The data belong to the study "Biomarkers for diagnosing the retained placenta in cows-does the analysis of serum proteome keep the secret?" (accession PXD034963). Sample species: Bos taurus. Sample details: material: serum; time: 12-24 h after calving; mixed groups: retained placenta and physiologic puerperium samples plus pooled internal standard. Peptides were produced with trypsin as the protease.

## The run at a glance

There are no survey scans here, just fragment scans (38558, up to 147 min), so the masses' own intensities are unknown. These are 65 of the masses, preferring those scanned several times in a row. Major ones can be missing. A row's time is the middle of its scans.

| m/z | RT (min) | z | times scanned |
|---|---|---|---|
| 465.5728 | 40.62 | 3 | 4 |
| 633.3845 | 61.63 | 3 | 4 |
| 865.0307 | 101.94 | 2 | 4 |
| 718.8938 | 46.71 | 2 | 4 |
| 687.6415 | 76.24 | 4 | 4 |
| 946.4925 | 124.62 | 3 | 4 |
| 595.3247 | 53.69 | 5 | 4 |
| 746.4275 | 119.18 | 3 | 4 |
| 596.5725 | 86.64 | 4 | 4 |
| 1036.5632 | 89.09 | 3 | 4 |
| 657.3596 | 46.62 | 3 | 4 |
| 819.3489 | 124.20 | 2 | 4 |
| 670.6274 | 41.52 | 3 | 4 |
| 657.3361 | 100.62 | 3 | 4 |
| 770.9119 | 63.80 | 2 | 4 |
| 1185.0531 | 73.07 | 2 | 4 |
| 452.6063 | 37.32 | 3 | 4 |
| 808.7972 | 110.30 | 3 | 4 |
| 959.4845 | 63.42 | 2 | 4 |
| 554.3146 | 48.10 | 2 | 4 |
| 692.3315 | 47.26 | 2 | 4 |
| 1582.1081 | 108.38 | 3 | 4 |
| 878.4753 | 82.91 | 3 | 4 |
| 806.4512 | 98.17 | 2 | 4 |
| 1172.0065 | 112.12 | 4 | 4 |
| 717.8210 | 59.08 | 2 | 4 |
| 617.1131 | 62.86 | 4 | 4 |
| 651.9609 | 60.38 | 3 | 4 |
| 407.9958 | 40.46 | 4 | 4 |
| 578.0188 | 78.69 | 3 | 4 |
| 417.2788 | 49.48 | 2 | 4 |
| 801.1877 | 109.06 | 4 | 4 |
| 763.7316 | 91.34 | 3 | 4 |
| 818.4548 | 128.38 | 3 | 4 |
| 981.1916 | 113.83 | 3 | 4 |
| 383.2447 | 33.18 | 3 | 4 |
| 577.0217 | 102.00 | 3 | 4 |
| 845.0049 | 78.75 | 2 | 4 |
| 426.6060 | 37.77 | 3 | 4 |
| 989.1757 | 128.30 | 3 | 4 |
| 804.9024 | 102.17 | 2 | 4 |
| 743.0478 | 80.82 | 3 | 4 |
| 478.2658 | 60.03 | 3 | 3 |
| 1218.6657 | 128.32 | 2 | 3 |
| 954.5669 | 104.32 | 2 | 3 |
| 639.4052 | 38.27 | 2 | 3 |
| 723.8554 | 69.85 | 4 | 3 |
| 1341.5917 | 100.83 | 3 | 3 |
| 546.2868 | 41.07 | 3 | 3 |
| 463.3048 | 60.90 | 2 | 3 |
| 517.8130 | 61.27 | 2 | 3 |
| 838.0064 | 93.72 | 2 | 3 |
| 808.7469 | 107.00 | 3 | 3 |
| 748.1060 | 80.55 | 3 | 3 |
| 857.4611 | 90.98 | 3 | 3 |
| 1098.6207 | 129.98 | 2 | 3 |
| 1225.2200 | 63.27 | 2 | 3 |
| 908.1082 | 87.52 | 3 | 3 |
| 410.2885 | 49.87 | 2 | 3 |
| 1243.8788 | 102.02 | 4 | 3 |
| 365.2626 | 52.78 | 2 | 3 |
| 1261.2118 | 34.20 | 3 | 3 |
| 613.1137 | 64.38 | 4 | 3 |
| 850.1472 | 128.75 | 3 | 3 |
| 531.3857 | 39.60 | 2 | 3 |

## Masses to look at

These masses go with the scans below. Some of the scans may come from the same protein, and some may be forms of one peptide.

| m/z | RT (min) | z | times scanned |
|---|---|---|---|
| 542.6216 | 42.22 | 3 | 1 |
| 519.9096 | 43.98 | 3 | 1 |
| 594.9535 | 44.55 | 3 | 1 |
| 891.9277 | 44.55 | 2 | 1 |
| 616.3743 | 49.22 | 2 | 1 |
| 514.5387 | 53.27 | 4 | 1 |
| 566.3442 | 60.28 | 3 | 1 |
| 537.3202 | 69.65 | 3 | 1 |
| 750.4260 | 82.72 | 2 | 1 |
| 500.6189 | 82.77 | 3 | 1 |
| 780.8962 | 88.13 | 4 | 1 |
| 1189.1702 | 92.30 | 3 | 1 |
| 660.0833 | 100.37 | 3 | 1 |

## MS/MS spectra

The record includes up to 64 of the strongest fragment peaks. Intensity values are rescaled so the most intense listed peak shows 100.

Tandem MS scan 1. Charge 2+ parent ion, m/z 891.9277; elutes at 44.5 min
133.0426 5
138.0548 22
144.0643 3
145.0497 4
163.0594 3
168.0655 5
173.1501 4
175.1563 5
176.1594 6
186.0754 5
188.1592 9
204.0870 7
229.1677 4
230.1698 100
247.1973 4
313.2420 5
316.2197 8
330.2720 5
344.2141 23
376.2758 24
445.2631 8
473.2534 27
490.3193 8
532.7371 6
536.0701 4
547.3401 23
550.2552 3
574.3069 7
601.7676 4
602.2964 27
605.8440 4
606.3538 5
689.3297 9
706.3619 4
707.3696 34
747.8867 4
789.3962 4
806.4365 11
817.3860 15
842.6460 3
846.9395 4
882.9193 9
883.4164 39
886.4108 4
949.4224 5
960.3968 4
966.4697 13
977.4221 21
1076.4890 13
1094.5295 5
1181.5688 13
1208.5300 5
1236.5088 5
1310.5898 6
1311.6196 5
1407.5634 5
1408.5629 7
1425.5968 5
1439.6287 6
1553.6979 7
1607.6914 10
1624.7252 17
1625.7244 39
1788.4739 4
Annotation: 133.0426 = imm(C(cam)); 230.1698 = whole tag; 316.2197 = a1; 344.2141 = b1; 376.2758 = y1; 445.2631 = a2; 473.2534 = b2; 490.3193 = y2; 547.3401 = y3; 574.3069 = a3; 602.2964 = b3; 689.3297 = b4; 707.3696 = y4; 789.3962 = a5; 806.4365 = y5; 817.3860 = b5; 882.9193 = p-H2O++; 883.4164 = p-NH3++; 949.4224 = a6; 960.3968 = b6-NH3; 966.4697 = y6; 977.4221 = b6; 1076.4890 = b7; 1094.5295 = y7; 1181.5688 = y8; 1208.5300 = a8; 1236.5088 = b8; 1310.5898 = y9; 1407.5634 = b10; 1408.5629 = b10 iso1; 1439.6287 = y10
Ranking:
  (tmt)-NEESQC(cam)VC(cam)GNK(tmt): confident, 99%

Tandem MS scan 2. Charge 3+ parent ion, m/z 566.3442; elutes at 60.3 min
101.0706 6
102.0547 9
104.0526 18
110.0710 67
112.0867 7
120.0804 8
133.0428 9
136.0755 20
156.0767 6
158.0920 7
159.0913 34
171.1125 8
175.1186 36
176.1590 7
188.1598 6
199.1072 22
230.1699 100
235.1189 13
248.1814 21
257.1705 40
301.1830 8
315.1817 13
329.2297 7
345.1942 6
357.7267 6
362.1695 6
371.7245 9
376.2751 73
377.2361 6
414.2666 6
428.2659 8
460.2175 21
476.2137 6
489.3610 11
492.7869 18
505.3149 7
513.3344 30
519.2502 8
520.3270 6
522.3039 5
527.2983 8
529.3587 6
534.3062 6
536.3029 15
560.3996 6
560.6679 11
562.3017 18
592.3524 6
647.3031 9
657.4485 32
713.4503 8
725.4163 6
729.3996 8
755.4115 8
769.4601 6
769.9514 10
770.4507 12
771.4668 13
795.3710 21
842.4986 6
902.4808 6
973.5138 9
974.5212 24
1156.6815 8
Annotation: 102.0547 = imm(E); 110.0710 = imm(H); 112.0867 = imm(R-NH3); 230.1699 = whole tag; 257.1705 = y2++; 315.1817 = b3++; 371.7245 = b4++; 376.2751 = y1; 428.2659 = b5++; 492.7869 = b6++; 513.3344 = y2; 527.2983 = b7-H2O++; 536.3029 = b7++; 560.6679 = p-NH3+++; 713.4503 = y4; 725.4163 = b4-NH3; 842.4986 = y5
Ranking:
  (tmt)-RNELLESLHK(tmt): confident, 99%

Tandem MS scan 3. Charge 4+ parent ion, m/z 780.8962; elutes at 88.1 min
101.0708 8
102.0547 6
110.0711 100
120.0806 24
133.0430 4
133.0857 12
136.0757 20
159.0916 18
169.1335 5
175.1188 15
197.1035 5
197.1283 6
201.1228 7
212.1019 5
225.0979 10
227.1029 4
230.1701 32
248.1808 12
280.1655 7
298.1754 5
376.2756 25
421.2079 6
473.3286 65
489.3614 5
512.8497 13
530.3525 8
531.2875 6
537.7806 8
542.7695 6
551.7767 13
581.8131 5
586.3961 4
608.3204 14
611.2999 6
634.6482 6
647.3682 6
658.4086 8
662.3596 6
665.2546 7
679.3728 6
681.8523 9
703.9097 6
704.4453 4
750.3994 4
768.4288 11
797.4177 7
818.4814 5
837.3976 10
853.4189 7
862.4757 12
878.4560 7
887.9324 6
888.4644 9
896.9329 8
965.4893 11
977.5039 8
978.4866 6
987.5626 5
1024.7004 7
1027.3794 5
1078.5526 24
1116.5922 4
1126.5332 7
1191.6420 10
Annotation: 101.0708 = imm(Q); 102.0547 = imm(E); 110.0711 = imm(H); 120.0806 = imm(F); 159.0916 = imm(W); 175.1188 = y1; 197.1035 = int(SH-CO); 201.1228 = int(SL); 225.0979 = int(SH); 230.1701 = whole tag; 542.7695 = b8-H2O++; 551.7767 = b8++; 608.3204 = b9++; 662.3596 = y5; 681.8523 = b10++; 750.3994 = b5; 853.4189 = b13++; 862.4757 = y7; 878.4560 = b6; 887.9324 = b14-H2O++; 896.9329 = b14++; 965.4893 = b7; 977.5039 = y8; 1078.5526 = y9; 1191.6420 = y10
Ranking:
  (tmt)-SFSQAQSHIFVEDSHITDSLTWLSR: confident, 99%

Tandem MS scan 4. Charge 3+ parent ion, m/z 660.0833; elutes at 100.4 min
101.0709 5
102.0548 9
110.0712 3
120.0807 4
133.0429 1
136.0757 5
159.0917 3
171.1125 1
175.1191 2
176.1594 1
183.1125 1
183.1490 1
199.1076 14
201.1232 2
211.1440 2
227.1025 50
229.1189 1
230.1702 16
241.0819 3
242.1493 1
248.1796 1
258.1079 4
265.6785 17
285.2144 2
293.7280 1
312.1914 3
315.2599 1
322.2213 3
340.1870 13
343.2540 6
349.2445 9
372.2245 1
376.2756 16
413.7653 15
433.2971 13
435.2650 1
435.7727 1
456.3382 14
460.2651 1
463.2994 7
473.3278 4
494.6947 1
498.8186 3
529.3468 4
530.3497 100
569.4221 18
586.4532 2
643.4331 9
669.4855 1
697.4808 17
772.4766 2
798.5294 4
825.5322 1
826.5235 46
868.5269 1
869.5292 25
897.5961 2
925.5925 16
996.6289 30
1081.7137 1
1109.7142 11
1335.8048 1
Annotation: 101.0709 = imm(Q); 102.0548 = imm(E); 171.1125 = int(VA); 183.1490 = int(LP-CO); 199.1076 = int(PE-CO); 201.1232 = int(EV-CO); 211.1440 = int(LP); 227.1025 = int(PE); 229.1189 = int(EV); 230.1702 = whole tag; 242.1493 = int(LQ); 258.1079 = int(QE); 265.6785 = y3++; 315.2599 = a1; 322.2213 = y4++; 340.1870 = int(LPE); 343.2540 = b1; 376.2756 = y1; 433.2971 = y2; 435.2650 = y6++; 456.3382 = b2; 530.3497 = y3; 569.4221 = b3; 643.4331 = y4; 669.4855 = a4; 697.4808 = b4; 772.4766 = y5; 798.5294 = a5; 826.5235 = b5; 869.5292 = y6; 897.5961 = a6; 925.5925 = b6; 996.6289 = b7; 1081.7137 = a8; 1109.7142 = b8; 1335.8048 = b10
Ranking:
  (tmt)-LLLQEVALPEIPGK(tmt): confident, 99%

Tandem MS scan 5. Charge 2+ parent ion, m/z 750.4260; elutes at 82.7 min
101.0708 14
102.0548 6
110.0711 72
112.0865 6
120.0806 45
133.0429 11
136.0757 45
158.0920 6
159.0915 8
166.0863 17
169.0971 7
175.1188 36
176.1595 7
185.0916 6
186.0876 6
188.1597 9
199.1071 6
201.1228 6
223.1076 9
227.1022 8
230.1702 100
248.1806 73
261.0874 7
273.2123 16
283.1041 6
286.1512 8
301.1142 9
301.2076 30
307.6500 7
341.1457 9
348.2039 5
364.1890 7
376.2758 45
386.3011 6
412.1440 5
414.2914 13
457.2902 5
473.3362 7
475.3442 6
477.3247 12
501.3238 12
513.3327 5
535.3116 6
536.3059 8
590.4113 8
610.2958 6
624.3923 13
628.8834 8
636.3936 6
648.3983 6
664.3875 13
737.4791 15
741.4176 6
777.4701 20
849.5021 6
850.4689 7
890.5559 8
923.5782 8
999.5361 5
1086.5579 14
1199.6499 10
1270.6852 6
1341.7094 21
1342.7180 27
Annotation: 101.0708 = imm(Q); 112.0865 = imm(R-NH3); 136.0757 = imm(Y); 158.0920 = y1-NH3; 175.1188 = y1; 230.1702 = whole tag; 273.2123 = a1; 286.1512 = y2-NH3; 301.2076 = b1; 364.1890 = int(ISY); 386.3011 = a2; 414.2914 = b2; 501.3238 = b3; 610.2958 = y5; 636.3936 = a4; 664.3875 = b4; 741.4176 = p-H2O++; 777.4701 = b5; 890.5559 = b6; 999.5361 = y8; 1086.5579 = y9; 1199.6499 = y10
Ranking:
  (tmt)-AISYLISGYQR: confident, 99%

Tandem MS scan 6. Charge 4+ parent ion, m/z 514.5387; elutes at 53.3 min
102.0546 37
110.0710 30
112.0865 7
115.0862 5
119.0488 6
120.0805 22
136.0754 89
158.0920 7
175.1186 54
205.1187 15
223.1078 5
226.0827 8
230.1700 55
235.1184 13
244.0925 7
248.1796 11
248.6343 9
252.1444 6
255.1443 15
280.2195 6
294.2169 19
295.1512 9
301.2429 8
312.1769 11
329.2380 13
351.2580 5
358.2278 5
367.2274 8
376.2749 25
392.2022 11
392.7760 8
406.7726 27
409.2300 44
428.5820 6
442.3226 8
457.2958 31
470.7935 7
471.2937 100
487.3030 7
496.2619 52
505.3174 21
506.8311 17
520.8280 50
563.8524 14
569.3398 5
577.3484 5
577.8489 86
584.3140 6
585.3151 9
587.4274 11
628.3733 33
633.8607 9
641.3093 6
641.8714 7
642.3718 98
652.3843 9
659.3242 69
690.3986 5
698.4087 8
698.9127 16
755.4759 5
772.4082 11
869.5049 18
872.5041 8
Annotation: 102.0546 = imm(E); 110.0710 = imm(H); 112.0865 = imm(R-NH3); 136.0754 = imm(Y); 158.0920 = y1-NH3; 175.1186 = y1; 205.1187 = y3++; 226.0827 = int(NE-H2O); 230.1700 = whole tag; 235.1184 = int(PH); 244.0925 = int(NE); 248.6343 = y4++; 294.2169 = b1++; 295.1512 = y2-NH3; 312.1769 = y2; 392.2022 = y3-NH3; 406.7726 = b3++; 409.2300 = y3; 471.2937 = b4++; 496.2619 = y4; 520.8280 = b5++; 569.3398 = b6-NH3++; 577.8489 = b6++; 587.4274 = b1; 633.8607 = b7-NH3++; 641.3093 = y5-H2O; 642.3718 = b7++; 659.3242 = y5; 690.3986 = b8-NH3++; 698.9127 = b8++; 772.4082 = y6
Ranking:
  (tmt)-K(tmt)PQEVNELYSPHR: confident, 99%

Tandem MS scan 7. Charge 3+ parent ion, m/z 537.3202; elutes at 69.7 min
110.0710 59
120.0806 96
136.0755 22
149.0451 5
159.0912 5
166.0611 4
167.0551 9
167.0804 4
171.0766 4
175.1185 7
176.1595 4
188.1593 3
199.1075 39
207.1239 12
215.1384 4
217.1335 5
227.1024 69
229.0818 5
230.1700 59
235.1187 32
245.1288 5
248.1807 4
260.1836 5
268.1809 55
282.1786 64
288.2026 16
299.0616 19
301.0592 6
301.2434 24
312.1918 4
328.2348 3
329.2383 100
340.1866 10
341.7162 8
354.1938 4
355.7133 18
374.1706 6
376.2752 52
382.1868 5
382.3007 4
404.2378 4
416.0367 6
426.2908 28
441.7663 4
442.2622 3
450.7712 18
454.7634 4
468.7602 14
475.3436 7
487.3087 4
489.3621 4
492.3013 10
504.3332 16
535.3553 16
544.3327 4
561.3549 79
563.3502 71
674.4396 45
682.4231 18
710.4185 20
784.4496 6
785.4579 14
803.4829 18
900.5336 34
Annotation: 110.0710 = imm(H); 120.0806 = imm(F); 199.1075 = int(PE-CO); 207.1239 = int(PH-CO); 217.1335 = int(FP-CO); 227.1024 = int(PE); 230.1700 = whole tag; 235.1187 = int(PH); 245.1288 = int(FP); 282.1786 = b3++; 301.2434 = a1; 329.2383 = b1; 340.1866 = int(PEI); 355.7133 = b4++; 374.1706 = int(FPE); 376.2752 = y1; 382.1868 = int(PHF); 404.2378 = b5++; 426.2908 = b2; 441.7663 = y6-H2O++; 442.2622 = y6-NH3++; 450.7712 = y6++; 468.7602 = b6++; 487.3087 = y2-NH3; 504.3332 = y2; 535.3553 = a3; 544.3327 = y3-NH3; 561.3549 = y3; 563.3502 = b3; 674.4396 = y4; 682.4231 = a4; 710.4185 = b4; 803.4829 = y5; 900.5336 = y6
Ranking:
  (tmt)-VPHFPEIGQK(tmt): confident, 99%

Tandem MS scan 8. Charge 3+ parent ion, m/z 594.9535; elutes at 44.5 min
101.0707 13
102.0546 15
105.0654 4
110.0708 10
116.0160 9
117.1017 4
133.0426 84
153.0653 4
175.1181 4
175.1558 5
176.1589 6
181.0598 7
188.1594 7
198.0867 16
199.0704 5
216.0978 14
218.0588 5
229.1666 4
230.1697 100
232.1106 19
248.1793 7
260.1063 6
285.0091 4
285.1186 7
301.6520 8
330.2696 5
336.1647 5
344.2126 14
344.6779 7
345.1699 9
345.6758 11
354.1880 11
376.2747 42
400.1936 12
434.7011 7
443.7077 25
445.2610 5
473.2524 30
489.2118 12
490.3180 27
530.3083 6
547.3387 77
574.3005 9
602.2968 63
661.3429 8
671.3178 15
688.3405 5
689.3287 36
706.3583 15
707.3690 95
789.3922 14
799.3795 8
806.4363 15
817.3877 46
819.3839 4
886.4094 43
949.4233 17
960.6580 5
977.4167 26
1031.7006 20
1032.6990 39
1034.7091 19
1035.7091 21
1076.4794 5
The same neutral mass as scan 1, in a different charge state and at about the same time. Shared peaks include that scan's b5, b6, b7, y1, y2, y3, y4 and y5.
Annotation: 101.0707 = imm(Q); 102.0546 = imm(E); 133.0426 = imm(C(cam)); 198.0867 = int(SQ-H2O); 216.0978 = int(SQ); 218.0588 = int(C(cam)G); 230.1697 = whole tag; 232.1106 = int(C(cam)V-CO); 260.1063 = int(C(cam)V); 344.2126 = b1; 345.6758 = y4-NH3++; 354.1880 = y4++; 376.2747 = y1; 445.2610 = a2; 473.2524 = b2; 490.3180 = y2; 530.3083 = y3-NH3; 547.3387 = y3; 574.3005 = a3; 602.2968 = b3; 671.3178 = b4-H2O; 689.3287 = b4; 707.3690 = y4; 789.3922 = a5; 799.3795 = b5-H2O; 806.4363 = y5; 817.3877 = b5; 949.4233 = a6; 977.4167 = b6; 1076.4794 = b7
Ranking:
  (tmt)-NEESQC(cam)VC(cam)GNK(tmt): confident, 99%

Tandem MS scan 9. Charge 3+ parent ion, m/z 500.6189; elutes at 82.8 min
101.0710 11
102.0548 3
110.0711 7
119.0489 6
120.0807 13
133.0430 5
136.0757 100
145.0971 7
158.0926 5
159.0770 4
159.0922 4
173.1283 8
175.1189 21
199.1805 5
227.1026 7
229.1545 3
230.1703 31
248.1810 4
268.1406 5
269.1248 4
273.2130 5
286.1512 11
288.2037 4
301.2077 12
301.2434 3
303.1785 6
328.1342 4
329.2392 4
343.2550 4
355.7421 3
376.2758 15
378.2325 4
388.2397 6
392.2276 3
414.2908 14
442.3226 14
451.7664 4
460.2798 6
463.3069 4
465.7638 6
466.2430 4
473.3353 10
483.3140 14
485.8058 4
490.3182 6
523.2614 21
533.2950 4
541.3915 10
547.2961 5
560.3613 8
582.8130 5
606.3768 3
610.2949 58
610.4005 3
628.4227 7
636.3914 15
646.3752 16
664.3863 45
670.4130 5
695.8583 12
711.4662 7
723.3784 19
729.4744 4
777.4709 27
The same neutral mass as scan 5, at another charge and at about the same time. Shared peaks include that scan's b1, b2, b4, b5, y1 and y5.
Annotation: 101.0710 = imm(Q); 136.0757 = imm(Y); 158.0926 = y1-NH3; 175.1189 = y1; 230.1703 = whole tag; 273.2130 = a1; 286.1512 = y2-NH3; 301.2077 = b1; 303.1785 = y2; 414.2908 = b2; 466.2430 = y3; 483.3140 = b3-H2O; 523.2614 = y4; 610.2949 = y5; 636.3914 = a4; 646.3752 = b4-H2O; 664.3863 = b4; 723.3784 = y6; 777.4709 = b5
Ranking:
  (tmt)-AISYLISGYQR: confident, 99%

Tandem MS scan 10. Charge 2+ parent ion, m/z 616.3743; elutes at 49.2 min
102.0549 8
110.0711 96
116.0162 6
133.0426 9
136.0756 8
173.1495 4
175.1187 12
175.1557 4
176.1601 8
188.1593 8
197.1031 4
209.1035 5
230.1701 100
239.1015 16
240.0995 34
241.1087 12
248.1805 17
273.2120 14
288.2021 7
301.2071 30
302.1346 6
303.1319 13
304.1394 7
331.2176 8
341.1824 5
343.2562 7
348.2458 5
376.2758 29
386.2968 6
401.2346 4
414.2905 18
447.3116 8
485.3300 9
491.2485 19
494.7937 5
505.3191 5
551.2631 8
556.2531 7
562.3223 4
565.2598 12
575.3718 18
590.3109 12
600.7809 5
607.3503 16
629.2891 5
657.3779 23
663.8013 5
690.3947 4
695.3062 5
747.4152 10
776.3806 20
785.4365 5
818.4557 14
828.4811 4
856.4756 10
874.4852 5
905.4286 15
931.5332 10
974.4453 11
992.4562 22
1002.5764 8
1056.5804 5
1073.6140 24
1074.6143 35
Annotation: 230.1701 = whole tag; 273.2120 = a1; 301.2071 = b1; 376.2758 = y1; 386.2968 = a2; 414.2905 = b2; 447.3116 = y2; 485.3300 = b3; 575.3718 = y3; 657.3779 = b5; 690.3947 = y4; 747.4152 = y5; 785.4365 = b6; 818.4557 = y6; 828.4811 = a7; 856.4756 = b7; 931.5332 = y7
Ranking:
  (tmt)-ALAGDQAK(tmt): confident, 99%

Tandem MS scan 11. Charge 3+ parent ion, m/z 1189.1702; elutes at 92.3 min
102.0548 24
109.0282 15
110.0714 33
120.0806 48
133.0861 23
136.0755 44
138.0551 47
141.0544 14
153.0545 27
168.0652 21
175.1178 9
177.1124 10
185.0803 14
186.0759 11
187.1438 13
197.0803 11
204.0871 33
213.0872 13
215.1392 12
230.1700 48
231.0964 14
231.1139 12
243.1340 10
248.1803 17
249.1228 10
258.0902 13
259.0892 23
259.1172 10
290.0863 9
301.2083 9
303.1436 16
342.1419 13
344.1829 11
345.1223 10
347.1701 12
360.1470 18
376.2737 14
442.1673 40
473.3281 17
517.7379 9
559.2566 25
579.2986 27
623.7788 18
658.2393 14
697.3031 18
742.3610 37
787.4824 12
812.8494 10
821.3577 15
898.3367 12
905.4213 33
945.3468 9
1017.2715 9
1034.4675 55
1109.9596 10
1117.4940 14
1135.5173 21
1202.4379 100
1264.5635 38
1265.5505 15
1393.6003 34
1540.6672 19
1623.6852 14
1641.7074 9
Annotation: 102.0548 = imm(E); 110.0714 = imm(H); 120.0806 = imm(F); 136.0755 = imm(Y); 187.1438 = int(TI-CO); 213.0872 = int(ET-H2O); 215.1392 = int(TI); 230.1700 = whole tag; 231.0964 = int(ET); 231.1139 = int(FT-H2O); 243.1340 = int(IE); 249.1228 = int(FT); 258.0902 = int(PC(cam)); 301.2083 = b1; 344.1829 = int(TIE); 345.1223 = int(PC(cam)S); 442.1673 = y4; 579.2986 = b3; 658.2393 = y6; 742.3610 = b4; 905.4213 = b5; 945.3468 = y9; 1034.4675 = b6; 1117.4940 = b7-H2O; 1135.5173 = b7; 1202.4379 = y11; 1264.5635 = b8; 1393.6003 = b9; 1540.6672 = b10; 1623.6852 = b11-H2O; 1641.7074 = b11
Ranking:
  (tmt)-AYDYYETEEFTIEEYSVPC(cam)SAESEHGND picked at isotope +2: confident, 99%

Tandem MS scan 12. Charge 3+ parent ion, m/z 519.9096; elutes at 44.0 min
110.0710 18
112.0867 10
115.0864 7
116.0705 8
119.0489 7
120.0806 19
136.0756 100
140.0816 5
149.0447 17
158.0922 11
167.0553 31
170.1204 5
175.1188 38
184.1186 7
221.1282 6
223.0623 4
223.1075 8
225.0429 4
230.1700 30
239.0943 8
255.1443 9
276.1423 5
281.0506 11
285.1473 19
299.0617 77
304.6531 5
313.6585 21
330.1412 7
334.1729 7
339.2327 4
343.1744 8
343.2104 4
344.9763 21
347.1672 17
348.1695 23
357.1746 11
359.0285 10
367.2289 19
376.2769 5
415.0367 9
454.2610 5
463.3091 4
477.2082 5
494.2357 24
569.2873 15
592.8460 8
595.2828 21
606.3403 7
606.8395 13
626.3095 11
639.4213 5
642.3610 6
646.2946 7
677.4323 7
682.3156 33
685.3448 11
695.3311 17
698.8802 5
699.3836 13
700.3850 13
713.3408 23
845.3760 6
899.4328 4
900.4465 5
Annotation: 110.0710 = imm(H); 112.0867 = imm(R-NH3); 120.0806 = imm(F); 136.0756 = imm(Y); 158.0922 = y1-NH3; 175.1188 = y1; 184.1186 = b1++; 230.1700 = whole tag; 276.1423 = b3-H2O++; 285.1473 = b3++; 304.6531 = b4-H2O++; 313.6585 = b4++; 330.1412 = y3-NH3; 339.2327 = a1; 347.1672 = y3; 348.1695 = b5-H2O++; 357.1746 = b5++; 367.2289 = b1; 454.2610 = b2; 477.2082 = y4-NH3; 494.2357 = y4; 569.2873 = b3; 595.2828 = y5; 626.3095 = b4; 682.3156 = y6; 685.3448 = a5; 695.3311 = b5-H2O; 713.3408 = b5; 845.3760 = y7
Ranking:
  (tmt)-HSDGSYSTFGDR: confident, 99%

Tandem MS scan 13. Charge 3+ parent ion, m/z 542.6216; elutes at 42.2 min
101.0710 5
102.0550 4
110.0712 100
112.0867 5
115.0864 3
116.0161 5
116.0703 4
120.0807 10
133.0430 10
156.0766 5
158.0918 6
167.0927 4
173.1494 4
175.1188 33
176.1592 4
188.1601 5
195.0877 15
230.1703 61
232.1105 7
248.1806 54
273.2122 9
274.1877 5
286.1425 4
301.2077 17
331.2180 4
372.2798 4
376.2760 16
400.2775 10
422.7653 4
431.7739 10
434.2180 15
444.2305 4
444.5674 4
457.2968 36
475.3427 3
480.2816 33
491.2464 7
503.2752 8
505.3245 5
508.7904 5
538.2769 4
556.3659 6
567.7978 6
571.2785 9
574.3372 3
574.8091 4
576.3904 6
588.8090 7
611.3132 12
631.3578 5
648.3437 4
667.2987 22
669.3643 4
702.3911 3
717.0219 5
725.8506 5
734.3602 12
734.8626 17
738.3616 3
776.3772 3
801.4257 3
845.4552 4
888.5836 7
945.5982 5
Annotation: 101.0710 = imm(Q); 102.0550 = imm(E); 112.0867 = imm(R-NH3); 120.0807 = imm(F); 133.0430 = imm(C(cam)); 158.0918 = y1-NH3; 175.1188 = y1; 230.1703 = whole tag; 422.7653 = b3++; 480.2816 = b4++; 508.7904 = b5++; 588.8090 = b6++; 667.2987 = y5
Ranking:
  (tmt)-QK(tmt)EN(deam)GC(cam)FQR: probable, 95%

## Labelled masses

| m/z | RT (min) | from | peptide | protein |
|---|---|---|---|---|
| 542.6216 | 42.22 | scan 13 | (tmt)-QK(tmt)EN(deam)GC(cam)FQR | Pregnancy zone protein (F1MJK3) |
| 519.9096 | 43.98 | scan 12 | (tmt)-HSDGSYSTFGDR | Pregnancy zone protein (F1MJK3) |
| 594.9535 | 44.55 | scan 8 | (tmt)-NEESQC(cam)VC(cam)GNK(tmt) | Pregnancy zone protein (F1MJK3) |
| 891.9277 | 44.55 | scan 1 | (tmt)-NEESQC(cam)VC(cam)GNK(tmt) | Pregnancy zone protein (F1MJK3) |
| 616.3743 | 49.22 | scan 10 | (tmt)-ALAGDQAK(tmt) | Pregnancy zone protein (F1MJK3) |
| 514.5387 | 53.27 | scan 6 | (tmt)-K(tmt)PQEVNELYSPHR | Pregnancy zone protein (F1MJK3) |
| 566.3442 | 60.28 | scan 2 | (tmt)-RNELLESLHK(tmt) | Pregnancy zone protein (F1MJK3) |
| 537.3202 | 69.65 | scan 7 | (tmt)-VPHFPEIGQK(tmt) | Pregnancy zone protein (F1MJK3) |
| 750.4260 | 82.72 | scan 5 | (tmt)-AISYLISGYQR | Pregnancy zone protein (F1MJK3) |
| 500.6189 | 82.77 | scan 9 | (tmt)-AISYLISGYQR | Pregnancy zone protein (F1MJK3) |
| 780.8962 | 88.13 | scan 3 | (tmt)-SFSQAQSHIFVEDSHITDSLTWLSR | Pregnancy zone protein (F1MJK3) |
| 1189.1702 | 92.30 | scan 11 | (tmt)-AYDYYETEEFTIEEYSVPC(cam)SAESEHGND picked at isotope +2 | Pregnancy zone protein (F1MJK3) |
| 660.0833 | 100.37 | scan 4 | (tmt)-LLLQEVALPEIPGK(tmt) | Pregnancy zone protein (F1MJK3) |

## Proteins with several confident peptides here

- Scans 1, 2, 3, 4, 5, 6, 7, 8, 9, 10, 11, 12 and 13: 11 peptides of Pregnancy zone protein (LOC506828, F1MJK3). These scans cover residues 857-867, 902-911, 1019-1029, 1035-1046, 1063-1087, 1089-1097, 1169-1186, 1202-1214, 1312-1325 and 1464-1491 of its 1491 residues.